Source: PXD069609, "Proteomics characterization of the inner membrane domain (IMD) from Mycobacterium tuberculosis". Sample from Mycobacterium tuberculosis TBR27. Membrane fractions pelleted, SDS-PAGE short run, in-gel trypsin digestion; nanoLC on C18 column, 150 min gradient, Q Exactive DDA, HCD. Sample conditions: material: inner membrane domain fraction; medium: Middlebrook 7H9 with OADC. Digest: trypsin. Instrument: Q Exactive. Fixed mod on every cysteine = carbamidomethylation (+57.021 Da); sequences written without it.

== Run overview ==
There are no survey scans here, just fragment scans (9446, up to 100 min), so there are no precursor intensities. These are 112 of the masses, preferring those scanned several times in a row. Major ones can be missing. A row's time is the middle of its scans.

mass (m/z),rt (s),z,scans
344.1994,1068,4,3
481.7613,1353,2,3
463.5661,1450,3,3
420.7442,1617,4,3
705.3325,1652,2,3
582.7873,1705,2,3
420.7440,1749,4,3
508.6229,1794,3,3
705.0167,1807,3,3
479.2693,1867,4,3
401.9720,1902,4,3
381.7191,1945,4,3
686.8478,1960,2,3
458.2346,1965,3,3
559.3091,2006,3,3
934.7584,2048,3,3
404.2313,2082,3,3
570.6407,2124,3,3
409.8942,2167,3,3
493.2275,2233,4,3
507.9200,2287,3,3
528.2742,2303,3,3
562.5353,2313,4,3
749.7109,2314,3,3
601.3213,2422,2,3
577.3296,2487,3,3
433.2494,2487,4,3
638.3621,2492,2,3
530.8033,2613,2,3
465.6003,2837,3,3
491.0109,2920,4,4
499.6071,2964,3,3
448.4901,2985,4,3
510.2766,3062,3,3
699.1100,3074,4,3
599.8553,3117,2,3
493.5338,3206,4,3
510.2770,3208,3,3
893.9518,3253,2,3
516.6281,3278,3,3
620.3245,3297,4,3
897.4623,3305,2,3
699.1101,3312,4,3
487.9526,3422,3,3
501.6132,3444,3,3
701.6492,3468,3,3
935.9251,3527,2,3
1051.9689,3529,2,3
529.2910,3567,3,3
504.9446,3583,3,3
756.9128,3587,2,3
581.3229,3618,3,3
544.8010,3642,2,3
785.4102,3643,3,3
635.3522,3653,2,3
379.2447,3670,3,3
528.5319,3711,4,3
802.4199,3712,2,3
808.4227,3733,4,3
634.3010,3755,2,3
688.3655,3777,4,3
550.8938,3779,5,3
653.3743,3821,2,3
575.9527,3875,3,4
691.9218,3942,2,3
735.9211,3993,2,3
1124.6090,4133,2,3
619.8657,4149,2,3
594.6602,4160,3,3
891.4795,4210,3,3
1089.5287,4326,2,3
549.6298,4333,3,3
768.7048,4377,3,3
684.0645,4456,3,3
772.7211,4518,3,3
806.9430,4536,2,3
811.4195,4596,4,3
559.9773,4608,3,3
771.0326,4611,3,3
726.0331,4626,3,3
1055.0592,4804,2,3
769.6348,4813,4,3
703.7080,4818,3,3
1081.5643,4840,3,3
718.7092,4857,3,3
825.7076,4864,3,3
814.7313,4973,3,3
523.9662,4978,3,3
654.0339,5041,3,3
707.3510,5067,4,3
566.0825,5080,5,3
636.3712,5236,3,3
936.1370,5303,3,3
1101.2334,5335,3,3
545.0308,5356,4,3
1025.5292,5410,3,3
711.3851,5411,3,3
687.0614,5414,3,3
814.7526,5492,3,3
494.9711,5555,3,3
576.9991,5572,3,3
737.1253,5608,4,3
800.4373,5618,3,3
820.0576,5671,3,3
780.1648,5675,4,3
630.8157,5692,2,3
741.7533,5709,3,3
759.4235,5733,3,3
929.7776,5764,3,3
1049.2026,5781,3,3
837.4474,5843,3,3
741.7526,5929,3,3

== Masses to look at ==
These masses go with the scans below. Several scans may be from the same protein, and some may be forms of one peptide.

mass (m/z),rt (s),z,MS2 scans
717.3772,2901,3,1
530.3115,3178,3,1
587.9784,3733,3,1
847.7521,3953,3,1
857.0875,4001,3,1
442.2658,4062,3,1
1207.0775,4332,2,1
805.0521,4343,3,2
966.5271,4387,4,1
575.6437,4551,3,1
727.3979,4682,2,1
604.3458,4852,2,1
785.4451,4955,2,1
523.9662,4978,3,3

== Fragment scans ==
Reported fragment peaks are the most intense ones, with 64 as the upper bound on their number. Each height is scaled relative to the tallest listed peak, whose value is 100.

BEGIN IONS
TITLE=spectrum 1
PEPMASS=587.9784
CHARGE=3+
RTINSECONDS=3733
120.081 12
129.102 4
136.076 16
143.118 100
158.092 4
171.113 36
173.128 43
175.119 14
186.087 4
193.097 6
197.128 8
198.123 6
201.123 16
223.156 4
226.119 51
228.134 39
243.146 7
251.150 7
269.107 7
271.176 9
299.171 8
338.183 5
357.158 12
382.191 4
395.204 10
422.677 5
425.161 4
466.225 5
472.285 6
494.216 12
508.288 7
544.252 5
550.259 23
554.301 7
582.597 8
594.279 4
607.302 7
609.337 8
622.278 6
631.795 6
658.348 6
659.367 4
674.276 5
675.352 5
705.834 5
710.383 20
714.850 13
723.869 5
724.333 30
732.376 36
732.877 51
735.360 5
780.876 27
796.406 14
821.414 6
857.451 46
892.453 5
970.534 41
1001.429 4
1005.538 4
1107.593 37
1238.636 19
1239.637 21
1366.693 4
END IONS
Proposed sequence: AVGAPQMHLFTTLGYR (highly likely)
Source protein: Alkylhydroperoxidase AhpD family core domain-containing protein (A4S10_00491, A0A045HTV1)
Explained peaks: 120.081 -> imm F, 136.076 -> imm Y, 143.118 -> a2, 158.092 -> y1-NH3, 171.113 -> b2, 175.119 -> y1, 198.123 -> int. PQ-CO, 223.156 -> int. HL-CO, 226.119 -> int. PQ, 228.134 -> b3, 251.150 -> int. HL, 269.107 -> int. MH, 271.176 -> a4, 299.171 -> b4, 338.183 -> y2, 357.158 -> int. PQM, 382.191 -> int. MHL, 395.204 -> y3, 494.216 -> int. PQMH, 508.288 -> y4, 554.301 -> y9^2+, 607.302 -> int. PQMHL, 609.337 -> y5, 675.352 -> b13-H2O^2+, 710.383 -> y6, 723.869 -> y12-NH3^2+, 732.376 -> y12^2+, 732.877 -> y12^2+ isotope, 796.406 -> y14^2+, 857.451 -> y7, 970.534 -> y8, 1107.593 -> y9, 1238.636 -> y10, 1239.637 -> y10 isotope, 1366.693 -> y11

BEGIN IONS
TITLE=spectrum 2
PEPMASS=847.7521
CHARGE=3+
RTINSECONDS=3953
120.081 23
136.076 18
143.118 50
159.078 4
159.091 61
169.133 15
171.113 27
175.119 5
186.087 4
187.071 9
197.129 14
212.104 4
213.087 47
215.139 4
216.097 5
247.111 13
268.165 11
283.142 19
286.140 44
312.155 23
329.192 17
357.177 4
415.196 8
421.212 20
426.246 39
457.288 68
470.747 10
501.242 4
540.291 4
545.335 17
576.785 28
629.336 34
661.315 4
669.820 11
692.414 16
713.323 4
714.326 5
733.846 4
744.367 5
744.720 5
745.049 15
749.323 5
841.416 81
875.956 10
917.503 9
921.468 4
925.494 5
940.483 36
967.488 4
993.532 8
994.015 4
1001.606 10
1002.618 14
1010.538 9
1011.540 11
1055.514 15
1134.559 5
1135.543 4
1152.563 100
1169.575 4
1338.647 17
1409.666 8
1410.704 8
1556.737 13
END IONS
Proposed sequence: GLDANTQATIFAWPDVPDGDGPRK (almost certain)
Source protein: Alkylhydroperoxidase AhpD family core domain-containing protein (A4S10_00491, A0A045HTV1)
Explained peaks: 120.081 -> imm F, 143.118 -> a2, 159.078 -> int. DA-CO, 159.091 -> imm W, 169.133 -> int. VP-CO, 171.113 -> b2, 186.087 -> int. AN, 187.071 -> int. DA, 197.129 -> int. VP, 213.087 -> int. PD, 215.139 -> int. TI, 216.097 -> int. NT, 286.140 -> b3, 312.155 -> int. PDV, 357.177 -> b4, 415.196 -> int. ANTQ, 421.212 -> y8^2+, 457.288 -> y4, 470.747 -> y9^2+, 576.785 -> y11^2+, 629.336 -> y6, 661.315 -> y12-NH3^2+, 669.820 -> y12^2+, 744.367 -> y7, 841.416 -> y8, 921.468 -> y17^2+, 940.483 -> y9, 967.488 -> b10-H2O, 1055.514 -> y10, 1134.559 -> y11-H2O, 1135.543 -> y11-NH3, 1152.563 -> y11, 1338.647 -> y12, 1409.666 -> y13, 1556.737 -> y14

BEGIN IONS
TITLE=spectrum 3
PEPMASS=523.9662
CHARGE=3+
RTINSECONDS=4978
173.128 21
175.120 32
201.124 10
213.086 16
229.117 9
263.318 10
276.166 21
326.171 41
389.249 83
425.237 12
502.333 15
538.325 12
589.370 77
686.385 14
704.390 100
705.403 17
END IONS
Proposed sequence: LPDLVGASLDSLLTR (almost certain)
Source protein: Serine acetyltransferase (cysE, P95231)
Explained peaks: 173.128 -> int. SL-CO, 175.120 -> y1, 201.124 -> int. SL, 213.086 -> int. PD, 229.117 -> int. DL, 276.166 -> y2, 326.171 -> b3, 389.249 -> y3, 425.237 -> int. PDLV, 502.333 -> y4, 538.325 -> b5, 589.370 -> y5, 686.385 -> y6-H2O, 704.390 -> y6, 705.403 -> y6 isotope

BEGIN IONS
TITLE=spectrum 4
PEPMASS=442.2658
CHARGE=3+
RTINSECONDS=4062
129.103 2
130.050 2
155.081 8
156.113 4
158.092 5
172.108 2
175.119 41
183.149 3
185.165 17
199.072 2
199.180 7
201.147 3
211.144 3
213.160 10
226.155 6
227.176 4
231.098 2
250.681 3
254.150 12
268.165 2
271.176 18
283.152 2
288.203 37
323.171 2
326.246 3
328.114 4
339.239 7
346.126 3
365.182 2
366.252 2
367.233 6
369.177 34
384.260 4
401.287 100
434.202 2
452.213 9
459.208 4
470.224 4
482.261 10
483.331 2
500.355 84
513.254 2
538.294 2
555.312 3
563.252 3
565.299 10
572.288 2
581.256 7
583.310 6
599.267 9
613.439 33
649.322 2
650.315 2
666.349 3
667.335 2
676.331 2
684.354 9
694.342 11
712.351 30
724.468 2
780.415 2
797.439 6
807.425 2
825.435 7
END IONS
Proposed sequence: LPGVDTELVILR (almost certain)
Source protein: Alkylhydroperoxidase AhpD family core domain-containing protein (A4S10_00491, A0A045HTV1)
Explained peaks: 155.081 -> int. PG, 158.092 -> y1-NH3, 175.119 -> y1, 183.149 -> a2, 185.165 -> int. LV-CO, 199.180 -> int. IL-CO, 201.147 -> y3^2+, 211.144 -> b2, 213.160 -> int. LV, 227.176 -> int. IL, 231.098 -> int. TE, 250.681 -> y4^2+, 254.150 -> int. PGV, 268.165 -> b3, 271.176 -> y2-NH3, 288.203 -> y2, 326.246 -> int. LVI, 328.114 -> int. DTE-H2O, 339.239 -> a4, 346.126 -> int. DTE, 367.233 -> b4, 369.177 -> int. PGVD, 384.260 -> y3-NH3, 401.287 -> y3, 459.208 -> int. DTEL, 470.224 -> int. PGVDT, 482.261 -> b5, 483.331 -> y4-NH3, 500.355 -> y4, 555.312 -> a6, 565.299 -> b6-H2O, 583.310 -> b6, 599.267 -> int. PGVDTE, 613.439 -> y5, 684.354 -> a7, 694.342 -> b7-H2O, 712.351 -> b7, 724.468 -> y6-H2O, 797.439 -> a8, 807.425 -> b8-H2O, 825.435 -> b8

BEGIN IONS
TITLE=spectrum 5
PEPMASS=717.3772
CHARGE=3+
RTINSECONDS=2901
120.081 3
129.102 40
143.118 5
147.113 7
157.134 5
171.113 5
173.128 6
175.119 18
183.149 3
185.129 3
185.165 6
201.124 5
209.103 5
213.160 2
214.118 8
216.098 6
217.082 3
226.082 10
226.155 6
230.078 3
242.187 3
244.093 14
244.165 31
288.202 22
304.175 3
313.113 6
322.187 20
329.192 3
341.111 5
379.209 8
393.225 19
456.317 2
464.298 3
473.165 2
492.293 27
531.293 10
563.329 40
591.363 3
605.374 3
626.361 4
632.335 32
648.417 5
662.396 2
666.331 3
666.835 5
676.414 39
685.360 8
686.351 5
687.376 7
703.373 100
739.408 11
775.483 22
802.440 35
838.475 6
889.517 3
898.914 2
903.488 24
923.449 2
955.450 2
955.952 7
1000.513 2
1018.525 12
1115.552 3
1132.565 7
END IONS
Proposed sequence: ALHAVAIVNENDTVATNEIR (almost certain)
Source protein: Glutamate 5-kinase (proB, P9WHU9)
Explained peaks: 143.118 -> int. AV-CO, 157.134 -> a2, 171.113 -> int. AV, 173.128 -> int. TV-CO, 175.119 -> y1, 185.129 -> b2, 185.165 -> int. IV-CO, 201.124 -> int. TV, 209.103 -> int. HA, 213.160 -> int. IV, 214.118 -> int. VN, 216.098 -> int. TN, 217.082 -> int. DT, 226.082 -> int. NE-H2O, 230.078 -> int. ND, 244.093 -> int. NE, 288.202 -> y2, 304.175 -> b3-H2O, 322.187 -> b3, 379.209 -> int. HAVA, 393.225 -> b4, 464.298 -> a5, 473.165 -> int. NEND, 492.293 -> b5, 531.293 -> y4, 563.329 -> b6, 632.335 -> y5, 648.417 -> a7, 666.331 -> b13-NH3^2+, 666.835 -> b13-NH3^2+ isotope, 676.414 -> b7, 685.360 -> y6-H2O, 686.351 -> y6-NH3, 703.373 -> y6, 775.483 -> b8, 802.440 -> y7, 889.517 -> b9, 903.488 -> y8, 923.449 -> b18-NH3^2+, 1000.513 -> y9-H2O, 1018.525 -> y9, 1132.565 -> y10

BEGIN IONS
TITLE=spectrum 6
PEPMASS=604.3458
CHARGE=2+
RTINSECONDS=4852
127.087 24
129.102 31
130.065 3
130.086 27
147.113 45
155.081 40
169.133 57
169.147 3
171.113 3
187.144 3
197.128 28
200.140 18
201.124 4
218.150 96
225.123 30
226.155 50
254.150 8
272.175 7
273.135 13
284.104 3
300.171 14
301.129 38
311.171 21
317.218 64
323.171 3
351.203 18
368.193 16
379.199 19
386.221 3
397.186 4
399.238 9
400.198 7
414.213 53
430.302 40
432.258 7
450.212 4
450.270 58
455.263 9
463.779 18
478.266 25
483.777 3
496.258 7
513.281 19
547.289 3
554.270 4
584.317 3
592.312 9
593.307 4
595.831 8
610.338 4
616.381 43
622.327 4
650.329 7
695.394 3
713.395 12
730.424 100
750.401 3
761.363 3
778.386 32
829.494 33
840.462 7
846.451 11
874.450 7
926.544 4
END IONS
Proposed sequence: [Gln->pyro-Glu]-QLGPVNWLVAK (almost certain)
Source protein: Alkylhydroperoxidase AhpD family core domain-containing protein (A4S10_00491, A0A045HTV1)
Explained peaks: 127.087 -> int. GP-CO, 129.102 -> y1-H2O, 130.086 -> y1-NH3, 147.113 -> y1, 155.081 -> int. GP, 171.113 -> int. LG, 197.128 -> a2, 200.140 -> y2-H2O, 201.124 -> y2-NH3, 218.150 -> y2, 225.123 -> b2, 254.150 -> a3, 272.175 -> int. WL-CO, 273.135 -> int. NW-CO, 300.171 -> int. WL, 301.129 -> int. NW, 311.171 -> int. PVN, 317.218 -> y3, 351.203 -> a4, 368.193 -> int. GPVN, 379.199 -> b4, 399.238 -> int. WLV, 400.198 -> int. VNW, 414.213 -> int. NWL, 430.302 -> y4, 450.270 -> a5, 455.263 -> y8-NH3^2+, 463.779 -> y8^2+, 478.266 -> b5, 483.777 -> y9-NH3^2+, 513.281 -> int. VNWL, 592.312 -> b6, 593.307 -> b6 isotope, 595.831 -> precursor-NH3^2+, 610.338 -> int. PVNWL, 616.381 -> y5, 713.395 -> y6-NH3, 730.424 -> y6, 750.401 -> a7, 761.363 -> b7-NH3, 778.386 -> b7, 829.494 -> y7, 874.450 -> b8-NH3, 926.544 -> y8

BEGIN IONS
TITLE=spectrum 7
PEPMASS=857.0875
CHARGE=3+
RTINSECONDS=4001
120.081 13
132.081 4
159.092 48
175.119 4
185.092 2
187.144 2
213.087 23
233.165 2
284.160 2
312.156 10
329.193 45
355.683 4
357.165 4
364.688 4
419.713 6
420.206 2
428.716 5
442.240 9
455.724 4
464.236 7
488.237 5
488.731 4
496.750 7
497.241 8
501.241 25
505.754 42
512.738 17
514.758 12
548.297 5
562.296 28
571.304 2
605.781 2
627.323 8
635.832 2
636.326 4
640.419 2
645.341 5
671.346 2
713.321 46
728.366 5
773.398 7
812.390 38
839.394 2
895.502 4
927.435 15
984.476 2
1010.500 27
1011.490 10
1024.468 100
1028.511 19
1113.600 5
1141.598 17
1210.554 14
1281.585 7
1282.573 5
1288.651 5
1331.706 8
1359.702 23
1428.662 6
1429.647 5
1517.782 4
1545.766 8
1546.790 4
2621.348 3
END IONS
Proposed sequence: RGLDANTQATIFAWPDVPDGDGPR (almost certain)
Source protein: Alkylhydroperoxidase AhpD family core domain-containing protein (A4S10_00491, A0A045HTV1)
Explained peaks: 120.081 -> imm F, 159.092 -> imm W, 175.119 -> y1, 185.092 -> int. PD-CO, 213.087 -> int. PD, 312.156 -> int. PDV, 329.193 -> y3, 355.683 -> b7-H2O^2+, 357.165 -> y7^2+, 364.688 -> b7^2+, 419.713 -> b8-H2O^2+, 420.206 -> b8-NH3^2+, 428.716 -> b8^2+, 442.240 -> b4, 455.724 -> b9-NH3^2+, 464.236 -> b9^2+, 501.241 -> y5, 505.754 -> b10-H2O^2+, 512.738 -> y10^2+, 514.758 -> b10^2+, 562.296 -> b11-H2O^2+, 571.304 -> b11^2+, 605.781 -> y11^2+, 627.323 -> b6, 635.832 -> b12-H2O^2+, 636.326 -> b12-NH3^2+, 671.346 -> b13-H2O^2+, 713.321 -> y7, 728.366 -> b7, 773.398 -> b14^2+, 812.390 -> y8, 839.394 -> b8-NH3, 1010.500 -> b10-H2O, 1011.490 -> b10-NH3, 1024.468 -> y10, 1028.511 -> b10, 1113.600 -> a11, 1141.598 -> b11, 1210.554 -> y11, 1281.585 -> y12, 1282.573 -> y12 isotope, 1288.651 -> b12, 1331.706 -> a13, 1359.702 -> b13, 1428.662 -> y13, 1429.647 -> y13 isotope, 1517.782 -> a14, 1545.766 -> b14, 1546.790 -> b14 isotope

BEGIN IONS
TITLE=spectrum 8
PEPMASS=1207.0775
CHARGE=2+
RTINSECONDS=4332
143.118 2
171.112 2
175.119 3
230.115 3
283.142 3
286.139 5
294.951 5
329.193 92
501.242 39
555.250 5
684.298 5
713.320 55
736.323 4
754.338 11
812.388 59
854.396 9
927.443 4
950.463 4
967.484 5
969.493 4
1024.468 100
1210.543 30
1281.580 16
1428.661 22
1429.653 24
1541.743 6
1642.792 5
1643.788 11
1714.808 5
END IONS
Relative to scan 2, the neutral mass is about 128.09 Da lighter. Recurring here: scan 2's b2 and b3. Moved by the same mass: that scan's y4 to 329.193 (y3 here), y6 to 501.242 (y5 here), y8 to 713.320 (y7 here), y9 to 812.388 (y8 here), y11 to 1024.468 (y10 here).
Proposed sequence: GLDANTQATIFAWPDVPDGDGPR (almost certain)
Source protein: Alkylhydroperoxidase AhpD family core domain-containing protein (A4S10_00491, A0A045HTV1)
Explained peaks: 143.118 -> a2, 171.112 -> b2, 175.119 -> y1, 230.115 -> int. TQ, 286.139 -> b3, 329.193 -> y3, 501.242 -> y5, 713.320 -> y7, 754.338 -> b8-NH3, 812.388 -> y8, 854.396 -> b9-H2O, 967.484 -> b10-H2O, 1024.468 -> y10, 1210.543 -> y11, 1281.580 -> y12, 1428.661 -> y13, 1429.653 -> y13 isotope, 1541.743 -> y14, 1642.792 -> y15

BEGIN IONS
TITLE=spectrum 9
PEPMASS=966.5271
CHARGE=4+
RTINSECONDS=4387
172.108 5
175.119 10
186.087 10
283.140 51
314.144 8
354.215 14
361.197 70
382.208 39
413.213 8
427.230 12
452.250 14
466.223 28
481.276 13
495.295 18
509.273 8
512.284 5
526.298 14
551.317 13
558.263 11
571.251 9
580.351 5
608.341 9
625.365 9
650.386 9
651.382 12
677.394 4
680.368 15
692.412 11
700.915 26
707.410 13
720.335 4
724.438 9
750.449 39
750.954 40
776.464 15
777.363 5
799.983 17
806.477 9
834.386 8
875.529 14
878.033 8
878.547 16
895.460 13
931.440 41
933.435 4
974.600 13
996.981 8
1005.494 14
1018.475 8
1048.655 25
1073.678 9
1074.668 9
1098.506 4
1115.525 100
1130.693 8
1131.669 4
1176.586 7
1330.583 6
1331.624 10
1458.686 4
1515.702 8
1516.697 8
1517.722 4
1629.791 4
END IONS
Proposed sequence: IGANAVVVKPVPPSAVVVGVPGQVIGQSQPSPGGPFDWR (almost certain)
Source protein: Serine acetyltransferase (cysE, P95231)
Explained peaks: 175.119 -> y1, 186.087 -> int. AN, 283.140 -> int. PGQ, 314.144 -> int. GANA, 361.197 -> y2, 382.208 -> int. VPGQ, 427.230 -> b5, 452.250 -> int. PPSAV, 466.223 -> y8^2+, 495.295 -> int. PGQVI, 509.273 -> b6-NH3, 526.298 -> b6, 551.317 -> int. PPSAVV, 558.263 -> y10^2+, 571.251 -> int. PGGPFD, 608.341 -> b7-NH3, 625.365 -> b7, 692.412 -> b15-NH3^2+, 700.915 -> b15^2+, 707.410 -> b8-NH3, 720.335 -> y5, 724.438 -> b8, 750.449 -> b16^2+, 750.954 -> b16^2+ isotope, 777.363 -> y6, 799.983 -> b17^2+, 834.386 -> y7, 878.033 -> b19^2+, 878.547 -> b19^2+ isotope, 931.440 -> y8, 996.981 -> y19-NH3^2+, 1005.494 -> y19^2+, 1018.475 -> y9, 1048.655 -> b11, 1098.506 -> y10-NH3, 1115.525 -> y10, 1458.686 -> y13, 1515.702 -> y14, 1516.697 -> y14 isotope, 1517.722 -> y14 2nd isotope

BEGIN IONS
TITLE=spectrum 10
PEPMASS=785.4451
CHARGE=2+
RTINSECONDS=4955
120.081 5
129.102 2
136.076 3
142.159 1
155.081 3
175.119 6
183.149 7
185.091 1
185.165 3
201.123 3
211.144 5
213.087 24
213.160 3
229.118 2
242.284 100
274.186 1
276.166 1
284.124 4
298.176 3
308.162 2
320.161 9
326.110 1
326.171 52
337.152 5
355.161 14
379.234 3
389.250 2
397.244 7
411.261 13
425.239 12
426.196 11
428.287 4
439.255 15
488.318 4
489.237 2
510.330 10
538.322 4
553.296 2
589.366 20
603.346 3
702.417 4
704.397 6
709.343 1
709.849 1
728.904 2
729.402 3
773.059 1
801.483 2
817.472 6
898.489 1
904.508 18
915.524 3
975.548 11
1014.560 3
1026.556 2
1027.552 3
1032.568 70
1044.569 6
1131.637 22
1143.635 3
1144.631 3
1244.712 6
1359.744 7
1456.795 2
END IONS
The same neutral mass as scan 3, in a different charge state and at about the same time. The peaks in common include that scan's b3, b5, y1, y2, y3, y5 and y6.
Proposed sequence: LPDLVGASLDSLLTR (almost certain)
Source protein: Serine acetyltransferase (cysE, P95231)
Explained peaks: 175.119 -> y1, 183.149 -> a2, 185.091 -> int. PD-CO, 185.165 -> int. LV-CO, 201.123 -> int. SL, 211.144 -> b2, 213.087 -> int. PD, 213.160 -> int. LV, 229.118 -> int. DL, 276.166 -> y2, 298.176 -> a3, 308.162 -> b3-H2O, 326.171 -> b3, 389.250 -> y3, 411.261 -> a4, 425.239 -> int. PDLV, 439.255 -> b4, 510.330 -> a5, 538.322 -> b5, 553.296 -> int. PDLVGA, 589.366 -> y5, 704.397 -> y6, 728.904 -> y14^2+, 729.402 -> y14^2+ isotope, 817.472 -> y7, 904.508 -> y8, 975.548 -> y9, 1014.560 -> y10-H2O, 1032.568 -> y10, 1131.637 -> y11, 1244.712 -> y12, 1359.744 -> y13, 1456.795 -> y14

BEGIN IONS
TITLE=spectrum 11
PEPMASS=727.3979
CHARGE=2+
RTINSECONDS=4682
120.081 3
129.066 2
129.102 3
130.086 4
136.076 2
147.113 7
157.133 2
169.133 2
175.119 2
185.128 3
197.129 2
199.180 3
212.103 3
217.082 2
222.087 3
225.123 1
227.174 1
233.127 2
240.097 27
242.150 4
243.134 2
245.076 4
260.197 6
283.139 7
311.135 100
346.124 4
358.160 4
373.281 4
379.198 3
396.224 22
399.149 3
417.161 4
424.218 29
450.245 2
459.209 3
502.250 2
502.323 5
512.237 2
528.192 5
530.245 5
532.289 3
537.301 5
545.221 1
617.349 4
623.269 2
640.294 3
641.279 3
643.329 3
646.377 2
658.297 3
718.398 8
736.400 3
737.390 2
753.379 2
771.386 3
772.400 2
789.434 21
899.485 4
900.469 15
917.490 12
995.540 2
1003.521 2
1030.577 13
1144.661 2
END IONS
Proposed sequence: [Gln->pyro-Glu]-QQALLQATDELIK (almost certain)
Source protein: Alkylhydroperoxidase AhpD family core domain-containing protein (A4S10_00491, A0A045HTV1)
Explained peaks: 129.102 -> y1-H2O, 130.086 -> y1-NH3, 147.113 -> y1, 157.133 -> int. AL-CO, 185.128 -> int. AL, 199.180 -> int. LL-CO, 212.103 -> a2, 217.082 -> int. TD, 222.087 -> b2-H2O, 225.123 -> int. EL-H2O, 227.174 -> int. LL, 240.097 -> b2, 242.150 -> int. LQ, 243.134 -> int. EL, 245.076 -> int. DE, 260.197 -> y2, 283.139 -> a3, 311.135 -> b3, 346.124 -> int. TDE, 358.160 -> int. DEL, 373.281 -> y3, 396.224 -> a4, 417.161 -> int. ATDE, 424.218 -> b4, 450.245 -> y8-H2O^2+, 459.209 -> int. TDEL, 502.323 -> y4, 537.301 -> b5, 617.349 -> y5, 718.398 -> y6, 736.400 -> b7, 772.400 -> y7-NH3, 789.434 -> y7, 899.485 -> y8-H2O, 900.469 -> y8-NH3, 917.490 -> y8, 1030.577 -> y9

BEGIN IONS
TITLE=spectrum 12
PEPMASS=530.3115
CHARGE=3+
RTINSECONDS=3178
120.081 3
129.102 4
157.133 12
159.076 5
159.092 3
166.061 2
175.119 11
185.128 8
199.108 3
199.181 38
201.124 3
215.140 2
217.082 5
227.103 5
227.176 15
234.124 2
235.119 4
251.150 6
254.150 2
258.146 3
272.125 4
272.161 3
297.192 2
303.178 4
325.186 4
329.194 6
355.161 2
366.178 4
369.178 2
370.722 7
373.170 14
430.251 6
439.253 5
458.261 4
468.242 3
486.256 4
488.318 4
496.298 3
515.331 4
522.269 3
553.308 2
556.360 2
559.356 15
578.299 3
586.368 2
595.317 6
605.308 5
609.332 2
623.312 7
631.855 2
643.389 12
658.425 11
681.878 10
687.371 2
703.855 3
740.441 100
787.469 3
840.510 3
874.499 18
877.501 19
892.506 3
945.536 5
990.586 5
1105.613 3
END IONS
Proposed sequence: ILTGVDIHPGAVIGAR (almost certain)
Source protein: Serine acetyltransferase (cysE, P95231)
Explained peaks: 159.076 -> int. TG, 175.119 -> y1, 199.181 -> a2, 215.140 -> int. LT, 227.176 -> b2, 235.119 -> int. HP, 251.150 -> int. IH, 254.150 -> int. LTG-H2O, 258.146 -> int. TGV, 272.125 -> int. GVD, 272.161 -> int. LTG, 303.178 -> y3, 325.186 -> int. PGAV, 366.178 -> int. DIH, 370.722 -> y8^2+, 373.170 -> int. TGVD, 439.253 -> y9^2+, 515.331 -> y5, 553.308 -> y11^2+, 586.368 -> y6, 643.389 -> y7, 681.878 -> y14^2+, 740.441 -> y8, 877.501 -> y9, 990.586 -> y10, 1105.613 -> y11

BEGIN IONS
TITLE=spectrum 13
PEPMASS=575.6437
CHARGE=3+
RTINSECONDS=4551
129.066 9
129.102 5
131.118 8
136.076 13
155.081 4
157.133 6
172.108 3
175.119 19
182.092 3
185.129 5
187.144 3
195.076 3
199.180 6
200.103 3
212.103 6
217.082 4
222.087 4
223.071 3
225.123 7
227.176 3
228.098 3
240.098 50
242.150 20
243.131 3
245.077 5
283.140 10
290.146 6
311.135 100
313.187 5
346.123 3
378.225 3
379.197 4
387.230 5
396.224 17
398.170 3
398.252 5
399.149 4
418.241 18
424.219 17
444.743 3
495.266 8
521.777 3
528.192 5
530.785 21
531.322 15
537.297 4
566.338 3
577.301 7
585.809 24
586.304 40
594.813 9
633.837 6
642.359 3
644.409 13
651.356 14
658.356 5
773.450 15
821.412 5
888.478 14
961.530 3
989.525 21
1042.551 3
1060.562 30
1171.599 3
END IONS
Relative to scan 11, this peptide measures about 271.13 Da heavier. The peaks in common include scan 11's b2, b3, b4 and b5. Shifted by that mass: that scan's y1 to 418.241 (y3 here), y2 to 531.322 (y4 here), y3 to 644.409 (y5 here), y4 to 773.450 (y6 here), y5 to 888.478 (y7 here).
Proposed sequence: [Gln->pyro-Glu]-QQALLQATDELIKDR (almost certain)
Source protein: Alkylhydroperoxidase AhpD family core domain-containing protein (A4S10_00491, A0A045HTV1)
Explained peaks: 157.133 -> int. AL-CO, 172.108 -> int. QA-CO, 175.119 -> y1, 185.129 -> int. AL, 199.180 -> int. LL-CO, 200.103 -> int. QA, 212.103 -> a2, 217.082 -> int. TD, 222.087 -> b2-H2O, 223.071 -> b2-NH3, 225.123 -> int. EL-H2O, 227.176 -> int. LL, 240.098 -> b2, 242.150 -> int. LQ, 243.131 -> int. EL, 245.077 -> int. DE, 283.140 -> a3, 290.146 -> y2, 311.135 -> b3, 313.187 -> int. QAL, 346.123 -> int. TDE, 378.225 -> y6-H2O^2+, 387.230 -> y6^2+, 396.224 -> a4, 418.241 -> y3, 424.219 -> b4, 444.743 -> y7^2+, 495.266 -> y8^2+, 521.777 -> y9-H2O^2+, 530.785 -> y9^2+, 531.322 -> y4, 537.297 -> b5, 585.809 -> y10-H2O^2+, 586.304 -> y10-NH3^2+, 594.813 -> y10^2+, 644.409 -> y5, 651.356 -> y11^2+, 773.450 -> y6, 888.478 -> y7, 989.525 -> y8, 1042.551 -> y9-H2O, 1060.562 -> y9, 1171.599 -> y10-NH3

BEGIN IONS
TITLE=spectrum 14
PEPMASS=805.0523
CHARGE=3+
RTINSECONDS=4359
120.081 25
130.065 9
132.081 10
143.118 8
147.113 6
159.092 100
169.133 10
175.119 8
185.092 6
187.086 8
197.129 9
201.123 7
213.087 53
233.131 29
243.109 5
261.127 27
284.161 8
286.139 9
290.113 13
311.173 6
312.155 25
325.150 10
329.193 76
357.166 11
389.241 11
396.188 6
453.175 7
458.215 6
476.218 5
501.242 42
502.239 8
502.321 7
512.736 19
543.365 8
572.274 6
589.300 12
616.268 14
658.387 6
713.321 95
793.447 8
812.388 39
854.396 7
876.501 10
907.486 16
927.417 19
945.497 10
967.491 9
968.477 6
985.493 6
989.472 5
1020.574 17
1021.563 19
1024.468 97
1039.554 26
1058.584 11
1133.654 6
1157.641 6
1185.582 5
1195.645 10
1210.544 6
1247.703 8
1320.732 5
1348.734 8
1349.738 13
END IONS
Same neutral mass as scan 8, in a different charge state and at about the same time. Shared peaks include that scan's b3, y1, y3, y5, y7, y8, y10 and y11.
Proposed sequence: GLDANTQATIFAWPDVPDGDGPR (almost certain)
Source protein: Alkylhydroperoxidase AhpD family core domain-containing protein (A4S10_00491, A0A045HTV1)
Explained peaks: 120.081 -> imm F, 143.118 -> a2, 159.092 -> imm W, 169.133 -> int. VP-CO, 175.119 -> y1, 185.092 -> int. PD-CO, 197.129 -> int. VP, 213.087 -> int. PD, 286.139 -> b3, 312.155 -> int. PDV, 329.193 -> y3, 501.242 -> y5, 502.239 -> int. FAWP, 512.736 -> y10^2+, 616.268 -> y6, 713.321 -> y7, 812.388 -> y8, 854.396 -> b9-H2O, 927.417 -> y9, 967.491 -> b10-H2O, 985.493 -> b10, 1024.468 -> y10, 1185.582 -> b12-H2O, 1210.544 -> y11

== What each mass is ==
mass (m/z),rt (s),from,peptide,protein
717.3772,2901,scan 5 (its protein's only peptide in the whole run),ALHAVAIVNENDTVATNEIR,proB (rests on one peptide)
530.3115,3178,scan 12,ILTGVDIHPGAVIGAR,cysE
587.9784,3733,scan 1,AVGAPQMHLFTTLGYR,Alkylhydroperoxidase AhpD family core domain-containing protein (A0A045HTV1)
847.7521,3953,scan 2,GLDANTQATIFAWPDVPDGDGPRK,Alkylhydroperoxidase AhpD family core domain-containing protein (A0A045HTV1)
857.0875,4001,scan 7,RGLDANTQATIFAWPDVPDGDGPR,Alkylhydroperoxidase AhpD family core domain-containing protein (A0A045HTV1)
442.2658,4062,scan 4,LPGVDTELVILR,Alkylhydroperoxidase AhpD family core domain-containing protein (A0A045HTV1)
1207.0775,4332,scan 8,GLDANTQATIFAWPDVPDGDGPR,Alkylhydroperoxidase AhpD family core domain-containing protein (A0A045HTV1)
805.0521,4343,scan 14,GLDANTQATIFAWPDVPDGDGPR,Alkylhydroperoxidase AhpD family core domain-containing protein (A0A045HTV1)
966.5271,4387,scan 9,IGANAVVVKPVPPSAVVVGVPGQVIGQSQPSPGGPFDWR,cysE
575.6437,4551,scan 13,[Gln->pyro-Glu]-QQALLQATDELIKDR,Alkylhydroperoxidase AhpD family core domain-containing protein (A0A045HTV1)
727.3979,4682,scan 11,[Gln->pyro-Glu]-QQALLQATDELIK,Alkylhydroperoxidase AhpD family core domain-containing protein (A0A045HTV1)
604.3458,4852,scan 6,[Gln->pyro-Glu]-QLGPVNWLVAK,Alkylhydroperoxidase AhpD family core domain-containing protein (A0A045HTV1)
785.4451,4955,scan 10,LPDLVGASLDSLLTR,cysE
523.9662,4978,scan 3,LPDLVGASLDSLLTR,cysE

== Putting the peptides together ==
- Scans 1, 2, 4, 6, 7, 8, 11, 13 and 14: 8 peptides of Alkylhydroperoxidase AhpD family core domain-containing protein (A4S10_00491, A0A045HTV1). These scans cover residues 18-28, 33-48, 67-78, 99-123 and 129-143 of its 190 residues.
- Scans 3, 9, 10 and 12: 3 peptides of Serine acetyltransferase (cysE, P95231). These scans cover residues 62-77 and 144-197 of its 229 residues.